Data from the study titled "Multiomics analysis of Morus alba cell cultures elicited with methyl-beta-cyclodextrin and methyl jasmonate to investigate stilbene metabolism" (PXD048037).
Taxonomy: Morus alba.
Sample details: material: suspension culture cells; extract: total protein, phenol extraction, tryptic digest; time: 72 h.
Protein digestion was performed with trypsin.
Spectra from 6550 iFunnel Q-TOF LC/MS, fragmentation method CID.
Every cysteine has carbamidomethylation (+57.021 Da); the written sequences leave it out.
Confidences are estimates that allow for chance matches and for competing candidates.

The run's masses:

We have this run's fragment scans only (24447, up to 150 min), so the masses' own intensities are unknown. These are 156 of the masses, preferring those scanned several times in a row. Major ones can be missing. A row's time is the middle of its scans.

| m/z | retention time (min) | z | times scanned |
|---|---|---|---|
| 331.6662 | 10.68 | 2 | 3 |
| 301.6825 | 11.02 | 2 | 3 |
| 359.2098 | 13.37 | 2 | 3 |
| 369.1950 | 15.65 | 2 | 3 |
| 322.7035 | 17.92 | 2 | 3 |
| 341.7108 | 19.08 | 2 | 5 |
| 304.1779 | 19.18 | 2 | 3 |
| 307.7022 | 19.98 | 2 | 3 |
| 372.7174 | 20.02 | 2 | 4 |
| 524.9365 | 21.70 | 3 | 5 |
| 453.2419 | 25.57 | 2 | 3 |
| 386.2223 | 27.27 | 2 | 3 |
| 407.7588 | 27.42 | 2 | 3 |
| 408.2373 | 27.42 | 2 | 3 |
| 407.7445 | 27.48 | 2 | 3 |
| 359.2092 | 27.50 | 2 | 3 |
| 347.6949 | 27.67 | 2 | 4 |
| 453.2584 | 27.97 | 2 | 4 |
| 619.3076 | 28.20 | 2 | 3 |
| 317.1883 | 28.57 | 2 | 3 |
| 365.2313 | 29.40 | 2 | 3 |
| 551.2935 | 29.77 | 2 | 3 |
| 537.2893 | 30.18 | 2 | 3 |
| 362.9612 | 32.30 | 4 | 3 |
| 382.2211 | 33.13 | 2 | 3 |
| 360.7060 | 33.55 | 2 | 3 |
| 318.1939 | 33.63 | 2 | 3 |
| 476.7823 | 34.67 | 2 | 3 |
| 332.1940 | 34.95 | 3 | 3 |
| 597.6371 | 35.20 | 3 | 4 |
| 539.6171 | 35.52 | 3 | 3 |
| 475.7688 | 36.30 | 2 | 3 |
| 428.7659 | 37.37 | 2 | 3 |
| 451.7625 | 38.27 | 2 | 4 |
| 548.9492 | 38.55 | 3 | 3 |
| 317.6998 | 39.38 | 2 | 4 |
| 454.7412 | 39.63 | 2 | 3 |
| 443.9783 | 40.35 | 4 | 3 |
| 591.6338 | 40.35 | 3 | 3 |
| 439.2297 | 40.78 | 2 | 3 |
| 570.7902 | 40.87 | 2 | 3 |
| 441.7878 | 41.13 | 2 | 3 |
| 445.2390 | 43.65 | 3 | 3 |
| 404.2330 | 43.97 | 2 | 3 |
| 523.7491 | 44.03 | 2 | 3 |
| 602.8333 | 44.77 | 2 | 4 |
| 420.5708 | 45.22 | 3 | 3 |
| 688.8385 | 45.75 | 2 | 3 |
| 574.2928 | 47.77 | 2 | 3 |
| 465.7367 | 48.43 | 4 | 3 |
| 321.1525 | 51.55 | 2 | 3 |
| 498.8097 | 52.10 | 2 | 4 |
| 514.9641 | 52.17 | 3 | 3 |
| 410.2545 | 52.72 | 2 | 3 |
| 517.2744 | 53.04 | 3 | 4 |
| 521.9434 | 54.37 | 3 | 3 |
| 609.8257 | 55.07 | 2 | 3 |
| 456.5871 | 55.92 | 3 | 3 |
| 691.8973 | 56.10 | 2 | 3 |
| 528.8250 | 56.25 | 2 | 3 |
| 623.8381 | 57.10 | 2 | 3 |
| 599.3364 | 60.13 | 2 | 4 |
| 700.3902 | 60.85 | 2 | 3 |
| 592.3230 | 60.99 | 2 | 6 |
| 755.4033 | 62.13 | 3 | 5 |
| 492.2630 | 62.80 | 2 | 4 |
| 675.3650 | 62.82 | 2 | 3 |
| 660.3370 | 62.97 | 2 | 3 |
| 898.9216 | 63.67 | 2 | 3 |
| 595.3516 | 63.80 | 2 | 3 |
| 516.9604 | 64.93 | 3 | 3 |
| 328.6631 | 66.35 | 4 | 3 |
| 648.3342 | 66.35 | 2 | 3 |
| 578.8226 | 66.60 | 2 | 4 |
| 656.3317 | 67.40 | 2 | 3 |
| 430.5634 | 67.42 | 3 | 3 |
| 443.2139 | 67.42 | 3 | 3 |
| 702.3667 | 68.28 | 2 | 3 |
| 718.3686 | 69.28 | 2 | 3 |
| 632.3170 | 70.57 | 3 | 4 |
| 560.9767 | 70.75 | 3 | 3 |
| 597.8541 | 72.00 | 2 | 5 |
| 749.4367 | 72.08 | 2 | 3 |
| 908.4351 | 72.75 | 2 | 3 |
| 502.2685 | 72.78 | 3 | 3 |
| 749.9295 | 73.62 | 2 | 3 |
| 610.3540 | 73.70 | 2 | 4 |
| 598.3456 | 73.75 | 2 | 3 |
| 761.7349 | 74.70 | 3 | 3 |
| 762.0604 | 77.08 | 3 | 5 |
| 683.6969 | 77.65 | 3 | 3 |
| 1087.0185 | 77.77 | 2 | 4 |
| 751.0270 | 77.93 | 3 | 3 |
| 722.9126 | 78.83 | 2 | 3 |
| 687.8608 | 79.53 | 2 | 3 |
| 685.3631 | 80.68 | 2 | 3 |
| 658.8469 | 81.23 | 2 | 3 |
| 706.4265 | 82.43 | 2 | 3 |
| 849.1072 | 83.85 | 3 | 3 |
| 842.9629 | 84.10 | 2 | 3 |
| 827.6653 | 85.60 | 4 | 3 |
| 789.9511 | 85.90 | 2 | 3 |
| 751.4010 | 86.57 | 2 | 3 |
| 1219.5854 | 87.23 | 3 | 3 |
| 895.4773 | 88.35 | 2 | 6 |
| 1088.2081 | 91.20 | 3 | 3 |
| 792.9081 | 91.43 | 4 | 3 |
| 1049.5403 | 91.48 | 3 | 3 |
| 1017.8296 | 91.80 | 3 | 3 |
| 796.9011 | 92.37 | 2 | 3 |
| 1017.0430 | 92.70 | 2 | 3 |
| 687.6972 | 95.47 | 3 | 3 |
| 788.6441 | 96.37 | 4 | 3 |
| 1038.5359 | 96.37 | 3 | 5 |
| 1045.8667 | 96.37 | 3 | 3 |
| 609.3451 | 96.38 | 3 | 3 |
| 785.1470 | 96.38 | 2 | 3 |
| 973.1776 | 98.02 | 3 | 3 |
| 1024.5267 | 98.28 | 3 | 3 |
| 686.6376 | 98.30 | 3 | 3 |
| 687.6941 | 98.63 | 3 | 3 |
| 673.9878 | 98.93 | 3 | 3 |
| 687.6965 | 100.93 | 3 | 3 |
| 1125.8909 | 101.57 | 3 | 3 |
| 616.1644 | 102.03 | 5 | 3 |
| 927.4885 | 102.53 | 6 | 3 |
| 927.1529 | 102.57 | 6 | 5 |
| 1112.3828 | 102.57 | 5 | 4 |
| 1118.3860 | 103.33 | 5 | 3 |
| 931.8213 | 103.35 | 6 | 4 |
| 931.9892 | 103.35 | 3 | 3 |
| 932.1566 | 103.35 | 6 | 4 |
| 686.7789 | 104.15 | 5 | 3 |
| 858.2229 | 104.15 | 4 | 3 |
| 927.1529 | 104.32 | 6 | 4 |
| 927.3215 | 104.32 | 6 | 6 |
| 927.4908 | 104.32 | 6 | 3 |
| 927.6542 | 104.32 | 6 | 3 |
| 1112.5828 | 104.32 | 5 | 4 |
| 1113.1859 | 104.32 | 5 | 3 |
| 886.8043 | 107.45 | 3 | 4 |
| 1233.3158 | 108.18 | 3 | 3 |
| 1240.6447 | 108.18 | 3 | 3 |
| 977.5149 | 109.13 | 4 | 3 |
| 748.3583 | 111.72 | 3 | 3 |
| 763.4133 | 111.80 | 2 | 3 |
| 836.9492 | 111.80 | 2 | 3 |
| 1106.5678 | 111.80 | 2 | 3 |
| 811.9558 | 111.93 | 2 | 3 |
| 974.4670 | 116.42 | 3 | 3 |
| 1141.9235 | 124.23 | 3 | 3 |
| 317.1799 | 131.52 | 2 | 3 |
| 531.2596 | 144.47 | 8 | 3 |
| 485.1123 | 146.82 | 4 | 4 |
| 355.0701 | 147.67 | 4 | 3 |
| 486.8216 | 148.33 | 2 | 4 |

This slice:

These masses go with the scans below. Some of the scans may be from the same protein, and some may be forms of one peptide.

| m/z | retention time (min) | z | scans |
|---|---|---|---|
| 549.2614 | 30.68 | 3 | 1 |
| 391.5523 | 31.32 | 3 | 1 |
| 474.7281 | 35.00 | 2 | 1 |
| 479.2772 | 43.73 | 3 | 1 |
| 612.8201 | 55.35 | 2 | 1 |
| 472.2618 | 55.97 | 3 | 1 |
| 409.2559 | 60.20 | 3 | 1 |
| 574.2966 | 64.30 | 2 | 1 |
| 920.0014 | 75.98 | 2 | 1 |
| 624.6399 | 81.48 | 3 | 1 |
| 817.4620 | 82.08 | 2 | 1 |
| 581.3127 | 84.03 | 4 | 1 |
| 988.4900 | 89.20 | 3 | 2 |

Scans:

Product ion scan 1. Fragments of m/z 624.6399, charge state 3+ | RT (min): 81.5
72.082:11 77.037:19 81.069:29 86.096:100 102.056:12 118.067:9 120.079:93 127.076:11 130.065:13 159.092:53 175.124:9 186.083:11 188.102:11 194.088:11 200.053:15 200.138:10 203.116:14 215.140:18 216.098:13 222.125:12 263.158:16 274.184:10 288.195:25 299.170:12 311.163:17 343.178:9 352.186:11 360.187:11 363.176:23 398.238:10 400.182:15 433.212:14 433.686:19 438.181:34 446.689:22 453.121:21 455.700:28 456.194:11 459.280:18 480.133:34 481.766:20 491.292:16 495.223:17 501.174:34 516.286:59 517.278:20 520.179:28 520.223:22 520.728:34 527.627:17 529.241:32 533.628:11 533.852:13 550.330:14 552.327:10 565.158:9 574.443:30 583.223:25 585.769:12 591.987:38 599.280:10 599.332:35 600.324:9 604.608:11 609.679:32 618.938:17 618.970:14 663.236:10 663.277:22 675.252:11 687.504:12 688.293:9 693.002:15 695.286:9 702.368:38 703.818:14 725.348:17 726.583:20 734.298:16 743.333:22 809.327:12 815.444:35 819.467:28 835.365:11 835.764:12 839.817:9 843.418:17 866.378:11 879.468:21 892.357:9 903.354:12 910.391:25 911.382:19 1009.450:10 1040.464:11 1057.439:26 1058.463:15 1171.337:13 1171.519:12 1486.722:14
Match: not identified

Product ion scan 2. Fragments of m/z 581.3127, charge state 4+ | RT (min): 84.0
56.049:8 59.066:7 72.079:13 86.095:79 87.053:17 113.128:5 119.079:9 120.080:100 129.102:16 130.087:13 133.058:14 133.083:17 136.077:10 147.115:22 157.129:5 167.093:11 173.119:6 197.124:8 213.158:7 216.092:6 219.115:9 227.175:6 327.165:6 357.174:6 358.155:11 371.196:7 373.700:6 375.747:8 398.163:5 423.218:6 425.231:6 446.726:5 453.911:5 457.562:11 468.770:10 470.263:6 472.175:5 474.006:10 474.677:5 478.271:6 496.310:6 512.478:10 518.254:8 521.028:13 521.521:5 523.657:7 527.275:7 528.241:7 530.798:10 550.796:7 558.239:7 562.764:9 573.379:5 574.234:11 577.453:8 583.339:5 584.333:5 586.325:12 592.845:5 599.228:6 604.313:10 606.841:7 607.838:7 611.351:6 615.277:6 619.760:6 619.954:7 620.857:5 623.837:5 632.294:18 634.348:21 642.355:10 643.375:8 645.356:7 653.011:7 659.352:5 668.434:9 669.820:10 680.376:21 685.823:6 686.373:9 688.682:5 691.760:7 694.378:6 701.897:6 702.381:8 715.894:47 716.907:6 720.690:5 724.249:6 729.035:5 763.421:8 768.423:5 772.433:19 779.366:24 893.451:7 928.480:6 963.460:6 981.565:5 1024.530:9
Match: RPNKPIETYLFALFNENQK
Certainty: firm
Assigned peaks: 120.080 (imm. F), 86.095 (imm. L/I), 715.894 (b12^2), 779.366 (y6), 147.115 (y1), 680.376 (b11^2), 772.433 (b13^2), 632.294 (y5), 129.102 (y1-18), 130.087 (y1-17), 136.077 (imm. Y), 468.770 (b8^2), 1024.530 (b17^2), 518.254 (y4), 763.421 (b13-18^2), 606.841 (b10^2), 645.356 (b16^3), 615.277 (y5-17), 453.911 (b11^3), 446.726 (y7^2)

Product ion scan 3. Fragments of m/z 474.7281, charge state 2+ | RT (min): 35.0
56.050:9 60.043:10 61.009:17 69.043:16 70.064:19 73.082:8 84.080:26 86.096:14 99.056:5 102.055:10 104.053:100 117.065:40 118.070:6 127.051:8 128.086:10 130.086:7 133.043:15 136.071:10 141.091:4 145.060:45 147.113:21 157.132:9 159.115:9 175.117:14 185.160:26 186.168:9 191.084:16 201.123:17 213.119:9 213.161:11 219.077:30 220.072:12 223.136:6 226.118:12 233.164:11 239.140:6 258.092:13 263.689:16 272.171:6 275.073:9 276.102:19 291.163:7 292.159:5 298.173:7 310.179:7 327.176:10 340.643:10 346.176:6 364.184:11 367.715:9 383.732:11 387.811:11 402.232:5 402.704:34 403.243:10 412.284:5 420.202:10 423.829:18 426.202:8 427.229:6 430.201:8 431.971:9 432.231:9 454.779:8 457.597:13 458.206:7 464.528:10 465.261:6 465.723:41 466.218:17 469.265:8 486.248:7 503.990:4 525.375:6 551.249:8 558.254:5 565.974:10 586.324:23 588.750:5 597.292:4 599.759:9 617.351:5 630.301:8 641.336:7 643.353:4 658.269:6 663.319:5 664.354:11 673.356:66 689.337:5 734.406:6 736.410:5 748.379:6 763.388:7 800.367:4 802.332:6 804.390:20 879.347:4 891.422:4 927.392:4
Match: GSMSLYYK
Certainty: firm
Assigned peaks: 104.053 (imm. M), 673.356 (y5), 145.060 (b2), 465.723 (parent-18^2), 117.065 (a2), 402.704 (y6^2), 84.080 (imm. K-17), 586.324 (y4), 147.113 (y1), 804.390 (y6), 276.102 (b3), 466.218 (parent-17^2), 86.096 (imm. L/I), 258.092 (b3-18), 364.184 (internal SLY), 60.043 (imm. S), 127.051 (b2-18), 130.086 (y1-17), 458.206 (b5-18), 310.179 (y2), 802.332 (b7), 118.070 (a2 isotope), 346.176 (internal SLY-18), 891.422 (y7)

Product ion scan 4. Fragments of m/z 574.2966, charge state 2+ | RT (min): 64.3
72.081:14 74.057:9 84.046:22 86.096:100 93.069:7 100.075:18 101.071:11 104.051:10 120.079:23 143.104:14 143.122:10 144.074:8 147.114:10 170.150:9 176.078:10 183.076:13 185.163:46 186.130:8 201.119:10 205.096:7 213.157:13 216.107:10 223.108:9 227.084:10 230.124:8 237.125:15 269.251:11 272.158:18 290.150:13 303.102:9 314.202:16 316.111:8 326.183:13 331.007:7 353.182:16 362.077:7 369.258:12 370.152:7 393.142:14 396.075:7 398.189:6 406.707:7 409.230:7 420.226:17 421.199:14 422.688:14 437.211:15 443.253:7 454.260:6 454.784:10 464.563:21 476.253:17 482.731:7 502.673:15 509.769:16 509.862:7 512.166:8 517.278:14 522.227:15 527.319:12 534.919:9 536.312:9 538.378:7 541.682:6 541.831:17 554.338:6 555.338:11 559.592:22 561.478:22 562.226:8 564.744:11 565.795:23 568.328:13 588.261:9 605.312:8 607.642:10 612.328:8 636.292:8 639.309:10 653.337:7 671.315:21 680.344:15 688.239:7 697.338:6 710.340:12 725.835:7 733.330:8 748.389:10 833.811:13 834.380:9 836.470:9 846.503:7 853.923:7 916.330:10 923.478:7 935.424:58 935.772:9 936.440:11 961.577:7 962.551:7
Match: VLTYSFFDR
Certainty: tentative
Assigned peaks: 86.096 (imm. L/I), 935.424 (y7), 185.163 (a2), 120.079 (imm. F), 671.315 (y5), 314.202 (b3), 437.211 (y3), 72.081 (imm. V), 290.150 (y2), 213.157 (b2), 834.380 (y6)

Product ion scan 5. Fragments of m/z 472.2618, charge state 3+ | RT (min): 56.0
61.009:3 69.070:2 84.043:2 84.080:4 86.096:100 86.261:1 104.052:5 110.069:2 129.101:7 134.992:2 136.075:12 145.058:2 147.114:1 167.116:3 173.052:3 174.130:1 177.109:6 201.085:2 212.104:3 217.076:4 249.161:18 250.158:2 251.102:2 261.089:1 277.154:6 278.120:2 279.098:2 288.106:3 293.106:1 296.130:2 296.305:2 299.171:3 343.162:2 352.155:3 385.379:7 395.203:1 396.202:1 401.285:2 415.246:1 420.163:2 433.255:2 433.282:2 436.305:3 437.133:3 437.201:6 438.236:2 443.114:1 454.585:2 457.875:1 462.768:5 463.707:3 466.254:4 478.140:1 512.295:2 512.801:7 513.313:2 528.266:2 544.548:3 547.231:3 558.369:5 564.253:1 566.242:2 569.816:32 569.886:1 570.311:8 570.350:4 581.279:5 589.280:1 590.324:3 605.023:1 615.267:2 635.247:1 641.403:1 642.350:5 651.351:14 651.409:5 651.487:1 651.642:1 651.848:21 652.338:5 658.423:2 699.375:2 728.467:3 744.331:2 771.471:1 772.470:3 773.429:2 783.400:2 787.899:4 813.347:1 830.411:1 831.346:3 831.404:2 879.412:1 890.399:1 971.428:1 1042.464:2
Match: IYDASHAVLNALK
Certainty: firm
Assigned peaks: 86.096 (imm. L/I), 569.816 (y11^2), 249.161 (a2), 651.351 (y12^2), 136.075 (imm. Y), 277.154 (b2), 642.350 (y12-18^2), 558.369 (y5), 84.080 (imm. K-17), 466.254 (parent-18^3), 728.467 (y7), 299.171 (internal LNA), 110.069 (imm. H), 279.098 (internal YD), 251.102 (internal YD-28), 512.295 (y10^2), 395.203 (internal SHAV), 147.114 (y1)

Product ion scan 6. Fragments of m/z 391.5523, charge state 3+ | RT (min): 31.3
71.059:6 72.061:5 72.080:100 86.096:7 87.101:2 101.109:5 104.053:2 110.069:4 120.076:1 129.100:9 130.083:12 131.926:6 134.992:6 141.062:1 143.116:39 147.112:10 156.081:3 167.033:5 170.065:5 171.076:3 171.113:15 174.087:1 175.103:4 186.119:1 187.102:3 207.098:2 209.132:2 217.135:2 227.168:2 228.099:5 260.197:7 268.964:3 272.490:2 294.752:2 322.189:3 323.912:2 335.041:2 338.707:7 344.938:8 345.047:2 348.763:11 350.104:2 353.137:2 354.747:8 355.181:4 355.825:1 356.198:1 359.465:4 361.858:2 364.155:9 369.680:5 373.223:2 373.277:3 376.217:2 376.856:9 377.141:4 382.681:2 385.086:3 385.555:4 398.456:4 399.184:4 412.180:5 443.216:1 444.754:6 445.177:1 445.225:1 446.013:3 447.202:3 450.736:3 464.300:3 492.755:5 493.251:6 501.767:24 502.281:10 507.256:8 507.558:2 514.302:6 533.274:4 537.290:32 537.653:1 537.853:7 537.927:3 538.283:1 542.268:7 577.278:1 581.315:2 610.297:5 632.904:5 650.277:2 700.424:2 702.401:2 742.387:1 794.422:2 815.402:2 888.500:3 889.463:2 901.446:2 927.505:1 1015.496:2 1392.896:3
Match: VANSTHVGFIK
Certainty: firm
Assigned peaks: 72.080 (imm. V), 143.116 (a2), 537.290 (y10^2), 501.767 (y9^2), 171.113 (b2), 147.112 (y1), 86.096 (imm. L/I), 260.197 (y2), 493.251 (y9-17^2), 444.754 (y8^2), 610.297 (b6), 110.069 (imm. H), 385.555 (parent-18^3), 355.181 (b7^2), 888.500 (y8), 700.424 (y6)

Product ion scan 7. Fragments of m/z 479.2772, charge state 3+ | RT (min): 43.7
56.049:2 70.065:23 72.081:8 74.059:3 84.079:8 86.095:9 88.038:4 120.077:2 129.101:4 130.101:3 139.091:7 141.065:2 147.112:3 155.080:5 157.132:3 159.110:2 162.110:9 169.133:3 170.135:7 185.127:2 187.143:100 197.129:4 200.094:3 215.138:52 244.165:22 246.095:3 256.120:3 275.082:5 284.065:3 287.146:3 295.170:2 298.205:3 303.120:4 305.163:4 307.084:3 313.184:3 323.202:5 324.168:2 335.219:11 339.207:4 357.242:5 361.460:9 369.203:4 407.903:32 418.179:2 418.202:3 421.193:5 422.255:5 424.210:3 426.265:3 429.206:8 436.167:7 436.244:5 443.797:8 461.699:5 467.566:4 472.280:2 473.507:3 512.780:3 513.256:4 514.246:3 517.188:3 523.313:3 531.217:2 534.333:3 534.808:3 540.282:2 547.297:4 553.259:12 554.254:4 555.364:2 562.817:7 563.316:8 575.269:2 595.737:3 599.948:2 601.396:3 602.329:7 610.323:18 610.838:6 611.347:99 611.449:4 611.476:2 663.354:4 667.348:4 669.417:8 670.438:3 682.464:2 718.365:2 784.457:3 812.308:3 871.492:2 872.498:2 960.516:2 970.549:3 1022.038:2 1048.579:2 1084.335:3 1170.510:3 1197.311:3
Match: TLPGPVSDPSKLPK
Certainty: firm
Assigned peaks: 187.143 (a2), 611.347 (y12^2), 215.138 (b2), 70.065 (imm. P), 244.165 (y2), 553.259 (internal PGPVSD), 335.219 (y6^2), 86.095 (imm. L/I), 72.081 (imm. V), 563.316 (y11^2 isotope), 84.079 (imm. K-17), 669.417 (y6), 562.817 (y11^2), 602.329 (y12-18^2), 436.244 (y8^2), 155.080 (internal PG), 129.101 (y1-18), 197.129 (b2-18), 88.038 (imm. D), 313.184 (internal PSK), 74.059 (y1^2), 784.457 (y7), 147.112 (y1), 970.549 (y9), 872.498 (y8 isotope), 540.282 (b11^2), 871.492 (y8)

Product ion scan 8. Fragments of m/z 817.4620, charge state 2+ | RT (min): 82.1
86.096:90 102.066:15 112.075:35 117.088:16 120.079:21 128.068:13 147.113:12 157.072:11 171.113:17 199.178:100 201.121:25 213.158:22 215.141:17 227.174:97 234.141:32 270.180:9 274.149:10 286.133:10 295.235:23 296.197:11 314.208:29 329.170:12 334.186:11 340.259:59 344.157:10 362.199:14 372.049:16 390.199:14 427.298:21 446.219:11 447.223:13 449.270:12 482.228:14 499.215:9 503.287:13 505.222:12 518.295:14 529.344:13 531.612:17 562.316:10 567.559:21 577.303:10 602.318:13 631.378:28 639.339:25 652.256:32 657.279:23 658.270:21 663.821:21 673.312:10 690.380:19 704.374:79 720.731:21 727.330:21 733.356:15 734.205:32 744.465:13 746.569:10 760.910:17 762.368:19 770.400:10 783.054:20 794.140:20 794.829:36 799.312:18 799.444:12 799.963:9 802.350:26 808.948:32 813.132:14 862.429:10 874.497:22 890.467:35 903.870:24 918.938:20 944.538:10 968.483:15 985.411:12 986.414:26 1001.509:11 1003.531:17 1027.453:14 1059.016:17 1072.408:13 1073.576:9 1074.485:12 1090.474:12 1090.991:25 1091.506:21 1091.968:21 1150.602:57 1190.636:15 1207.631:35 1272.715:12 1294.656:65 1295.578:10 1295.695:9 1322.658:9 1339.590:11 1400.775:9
Match: LLLSGFLEAQSLQSK
Certainty: firm
Assigned peaks: 199.178 (a2), 227.174 (b2), 86.096 (imm. L/I), 704.374 (y13^2), 1294.656 (y12), 340.259 (b3), 1150.602 (y10), 890.467 (y8), 1207.631 (y11), 808.948 (parent-17^2), 234.141 (y2), 314.208 (internal LLS), 631.378 (b6), 201.121 (internal LS), 427.298 (b4), 120.079 (imm. F), 690.380 (y6), 760.910 (y14^2), 1003.531 (y9), 362.199 (y3), 390.199 (internal FLE), 447.223 (internal GFLE), 744.465 (b7), 147.113 (y1), 1272.715 (b12), 296.197 (internal LLS-18), 562.316 (y5), 944.538 (b9), 1400.775 (b13)

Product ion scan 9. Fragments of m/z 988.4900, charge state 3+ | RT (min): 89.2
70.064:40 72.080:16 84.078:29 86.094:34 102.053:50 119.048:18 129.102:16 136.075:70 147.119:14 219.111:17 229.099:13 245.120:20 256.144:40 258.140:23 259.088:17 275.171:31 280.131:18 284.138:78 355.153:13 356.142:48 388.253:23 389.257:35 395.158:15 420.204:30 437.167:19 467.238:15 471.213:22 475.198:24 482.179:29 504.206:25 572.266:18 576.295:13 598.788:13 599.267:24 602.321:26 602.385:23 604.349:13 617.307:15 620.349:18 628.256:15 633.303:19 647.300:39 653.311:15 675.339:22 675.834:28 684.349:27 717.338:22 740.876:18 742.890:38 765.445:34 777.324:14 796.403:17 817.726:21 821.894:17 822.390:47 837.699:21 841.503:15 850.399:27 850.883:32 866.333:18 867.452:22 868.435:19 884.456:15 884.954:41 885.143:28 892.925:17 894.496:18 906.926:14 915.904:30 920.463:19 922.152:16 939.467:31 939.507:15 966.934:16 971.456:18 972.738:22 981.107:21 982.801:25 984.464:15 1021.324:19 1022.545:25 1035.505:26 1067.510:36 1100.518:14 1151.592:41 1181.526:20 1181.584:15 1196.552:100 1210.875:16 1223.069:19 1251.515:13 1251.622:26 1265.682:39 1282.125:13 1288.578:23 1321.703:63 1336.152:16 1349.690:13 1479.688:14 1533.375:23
Match: IFSHPDVAAEEPWYGIEQEYTLLQK
Certainty: firm
Assigned peaks: 1196.552 (b11), 136.075 (imm. Y), 1321.703 (y11), 356.142 (internal EEP), 1151.592 (y9), 70.064 (imm. P), 647.300 (b12^2), 742.890 (y12^2), 1067.510 (b10), 86.094 (imm. L/I), 765.445 (y6), 275.171 (y2), 850.399 (b15^2), 1022.545 (y8), 982.801 (parent-17^3), 388.253 (y3), 1288.578 (b22^2), 602.385 (y5), 258.140 (y2-17), 867.452 (b8), 1181.526 (b20^2), 920.463 (b9-18), 1223.069 (b21-18^2), 894.496 (y7), 971.456 (b17^2), 796.403 (b7), 821.894 (b14^2), 1336.152 (b23-18^2), 72.080 (imm. V), 129.102 (y1-18), 617.307 (internal PWYGI), 884.456 (y14^2), 467.238 (b4-18), 1479.688 (b13), 906.926 (b16^2), 576.295 (y9^2), 598.788 (b11^2)

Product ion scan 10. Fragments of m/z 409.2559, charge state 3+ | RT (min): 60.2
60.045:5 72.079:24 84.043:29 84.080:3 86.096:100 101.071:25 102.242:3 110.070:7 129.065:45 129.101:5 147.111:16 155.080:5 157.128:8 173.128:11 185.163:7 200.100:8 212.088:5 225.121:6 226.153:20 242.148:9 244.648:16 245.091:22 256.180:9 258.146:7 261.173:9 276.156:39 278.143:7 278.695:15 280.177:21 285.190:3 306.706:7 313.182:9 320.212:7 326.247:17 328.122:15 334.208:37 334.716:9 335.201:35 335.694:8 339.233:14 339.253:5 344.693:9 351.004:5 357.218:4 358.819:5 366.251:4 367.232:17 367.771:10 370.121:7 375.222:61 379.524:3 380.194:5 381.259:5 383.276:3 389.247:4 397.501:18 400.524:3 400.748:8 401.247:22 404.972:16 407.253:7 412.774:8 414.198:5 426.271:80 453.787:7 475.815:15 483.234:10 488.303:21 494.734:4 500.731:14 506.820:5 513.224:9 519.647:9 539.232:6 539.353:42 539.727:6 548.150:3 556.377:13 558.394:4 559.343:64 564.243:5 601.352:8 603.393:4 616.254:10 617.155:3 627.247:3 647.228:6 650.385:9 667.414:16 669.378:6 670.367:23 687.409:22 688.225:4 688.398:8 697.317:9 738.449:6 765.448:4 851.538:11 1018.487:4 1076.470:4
Match: unknown

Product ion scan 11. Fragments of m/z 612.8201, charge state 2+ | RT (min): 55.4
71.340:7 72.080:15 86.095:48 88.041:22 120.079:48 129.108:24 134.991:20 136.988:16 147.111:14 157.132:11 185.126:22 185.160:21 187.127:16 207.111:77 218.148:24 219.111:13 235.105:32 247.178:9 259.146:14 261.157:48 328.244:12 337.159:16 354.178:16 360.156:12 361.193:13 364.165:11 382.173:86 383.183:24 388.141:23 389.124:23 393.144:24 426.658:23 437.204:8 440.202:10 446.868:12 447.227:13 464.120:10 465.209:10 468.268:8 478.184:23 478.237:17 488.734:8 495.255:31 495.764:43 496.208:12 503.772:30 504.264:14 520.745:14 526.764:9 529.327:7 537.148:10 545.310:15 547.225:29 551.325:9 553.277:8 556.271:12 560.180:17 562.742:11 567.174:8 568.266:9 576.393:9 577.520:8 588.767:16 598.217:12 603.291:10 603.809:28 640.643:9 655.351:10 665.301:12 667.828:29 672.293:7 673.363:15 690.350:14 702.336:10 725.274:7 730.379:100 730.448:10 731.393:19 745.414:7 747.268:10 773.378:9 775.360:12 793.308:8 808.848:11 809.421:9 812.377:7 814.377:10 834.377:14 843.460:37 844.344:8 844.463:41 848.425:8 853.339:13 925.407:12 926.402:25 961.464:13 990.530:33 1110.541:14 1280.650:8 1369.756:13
Match: SFFLGQVGNGAK
Certainty: firm
Assigned peaks: 730.379 (y8), 382.173 (b3), 207.111 (a2), 86.095 (imm. L/I), 120.079 (imm. F), 495.764 (y10^2), 844.463 (y9 isotope), 843.460 (y9), 990.530 (y10), 235.105 (b2), 495.255 (b4), 603.809 (parent-18^2), 218.148 (y2), 354.178 (a3), 673.363 (y7), 72.080 (imm. V), 147.111 (y1), 364.165 (b3-18)

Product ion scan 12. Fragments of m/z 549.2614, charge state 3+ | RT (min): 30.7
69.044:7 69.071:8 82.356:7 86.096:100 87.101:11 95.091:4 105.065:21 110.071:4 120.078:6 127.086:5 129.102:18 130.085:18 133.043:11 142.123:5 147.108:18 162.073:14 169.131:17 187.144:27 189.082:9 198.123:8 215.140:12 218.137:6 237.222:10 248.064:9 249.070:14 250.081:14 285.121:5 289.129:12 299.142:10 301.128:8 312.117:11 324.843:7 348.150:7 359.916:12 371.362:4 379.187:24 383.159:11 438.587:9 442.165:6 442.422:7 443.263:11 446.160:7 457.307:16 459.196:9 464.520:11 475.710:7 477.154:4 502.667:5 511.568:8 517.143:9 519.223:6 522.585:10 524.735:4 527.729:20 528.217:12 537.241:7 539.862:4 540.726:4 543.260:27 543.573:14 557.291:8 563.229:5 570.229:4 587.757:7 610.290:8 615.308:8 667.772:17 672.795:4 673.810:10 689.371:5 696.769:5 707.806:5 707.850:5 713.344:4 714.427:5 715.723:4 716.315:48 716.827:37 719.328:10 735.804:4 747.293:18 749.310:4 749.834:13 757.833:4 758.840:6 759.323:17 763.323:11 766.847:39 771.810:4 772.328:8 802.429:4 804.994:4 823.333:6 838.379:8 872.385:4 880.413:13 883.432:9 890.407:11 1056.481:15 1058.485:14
Match: LTSCKPSDFHYYK
Certainty: firm
Assigned peaks: 86.096 (imm. L/I), 716.315 (y11^2), 766.847 (y12^2), 543.260 (parent-18^3), 187.144 (a2), 379.187 (y5^2), 129.102 (y1-18), 130.085 (y1-17), 1056.481 (y8), 543.573 (parent-17^3), 215.140 (b2), 133.043 (imm. C(cam)), 610.290 (y4), 120.078 (imm. F), 707.806 (y11-17^2), 872.385 (y6), 110.071 (imm. H), 757.833 (y12-18^2), 672.795 (y10^2)

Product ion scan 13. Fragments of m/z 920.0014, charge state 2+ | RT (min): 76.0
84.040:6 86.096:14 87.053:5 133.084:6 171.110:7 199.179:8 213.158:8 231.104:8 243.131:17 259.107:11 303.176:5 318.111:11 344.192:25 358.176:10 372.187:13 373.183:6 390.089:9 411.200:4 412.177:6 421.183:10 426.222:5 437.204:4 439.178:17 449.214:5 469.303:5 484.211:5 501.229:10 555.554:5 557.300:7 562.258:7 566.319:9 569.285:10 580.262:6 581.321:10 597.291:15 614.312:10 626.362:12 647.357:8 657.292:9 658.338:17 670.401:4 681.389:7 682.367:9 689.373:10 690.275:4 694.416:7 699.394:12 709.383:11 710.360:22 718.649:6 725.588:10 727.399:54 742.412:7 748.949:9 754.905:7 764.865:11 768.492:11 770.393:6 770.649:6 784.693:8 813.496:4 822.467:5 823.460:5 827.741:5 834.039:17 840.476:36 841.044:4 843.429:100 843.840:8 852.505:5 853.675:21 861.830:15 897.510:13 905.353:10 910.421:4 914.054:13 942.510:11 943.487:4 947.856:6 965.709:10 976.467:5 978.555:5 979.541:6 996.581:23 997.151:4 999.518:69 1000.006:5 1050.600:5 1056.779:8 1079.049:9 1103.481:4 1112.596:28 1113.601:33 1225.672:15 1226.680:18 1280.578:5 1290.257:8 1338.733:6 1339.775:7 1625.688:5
Match: GSNIELILGVPNSELQR
Certainty: firm
Assigned peaks: 843.429 (y7), 999.518 (y9), 727.399 (b7), 840.476 (b8), 1113.601 (y10 isotope), 1112.596 (y10), 344.192 (a4), 996.581 (b10), 710.360 (b7-17), 1226.680 (y11 isotope), 597.291 (b6-17), 1225.672 (y11), 86.096 (imm. L/I), 897.510 (b9), 372.187 (b4), 259.107 (b3), 942.510 (y8), 709.383 (b7-18), 501.229 (b5), 614.312 (b6), 231.104 (a3), 979.541 (b10-17), 978.555 (b10-18), 303.176 (y2), 484.211 (b5-17), 823.460 (b8-17), 469.303 (internal IELI), 822.467 (b8-18)

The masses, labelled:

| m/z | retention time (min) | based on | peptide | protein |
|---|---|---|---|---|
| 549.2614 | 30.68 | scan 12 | LTSCKPSDFHYYK | Epidermis-specific secreted glycoprotein EP1 (W9SNF9) |
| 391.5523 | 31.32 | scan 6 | VANSTHVGFIK | Epidermis-specific secreted glycoprotein EP1 (W9SNF9) |
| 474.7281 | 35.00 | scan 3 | GSMSLYYK | Epidermis-specific secreted glycoprotein EP1 (W9SNF9) |
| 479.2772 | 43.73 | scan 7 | TLPGPVSDPSKLPK | Glutamine synthetase (W9SA98) |
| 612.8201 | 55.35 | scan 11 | SFFLGQVGNGAK | Putative oxidoreductase (W9S144) |
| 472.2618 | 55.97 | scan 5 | IYDASHAVLNALK | glucan endo-1,3-beta-D-glucosidase (V5XWU1) |
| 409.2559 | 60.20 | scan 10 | unassigned | - |
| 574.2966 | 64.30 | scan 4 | VLTYSFFDR (only a guess) | Epidermis-specific secreted glycoprotein EP1 (W9SNF9), if the peptide is right |
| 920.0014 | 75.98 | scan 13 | GSNIELILGVPNSELQR | glucan endo-1,3-beta-D-glucosidase (V5XWU1) |
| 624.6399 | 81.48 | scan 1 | unassigned | - |
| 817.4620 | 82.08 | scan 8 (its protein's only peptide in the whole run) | LLLSGFLEAQSLQSK | Anamorsin homolog (W9SI96) (rests on one peptide) |
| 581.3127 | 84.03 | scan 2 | RPNKPIETYLFALFNENQK | glucan endo-1,3-beta-D-glucosidase (V5XWU1) |
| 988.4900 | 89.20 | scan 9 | IFSHPDVAAEEPWYGIEQEYTLLQK | Glutamine synthetase (W9SA98) |

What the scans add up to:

- Scans 2, 5 and 13: 3 peptides of glucan endo-1,3-beta-D-glucosidase (V5XWU1, Morus alba). These scans cover residues 58-87 and 297-315 of its 342 residues.
- Scans 3, 6 and 12: 3 peptides of Epidermis-specific secreted glycoprotein EP1 (L484_018656, W9SNF9, Morus notabilis). These scans cover residues 207-214, 348-360 and 416-426 of its 429 residues. Scan 4 may belong here too.
- Scans 7 and 9: 2 peptides of Glutamine synthetase (L484_004957, W9SA98, Morus notabilis). These scans cover residues 39-52 and 113-137 of its 356 residues.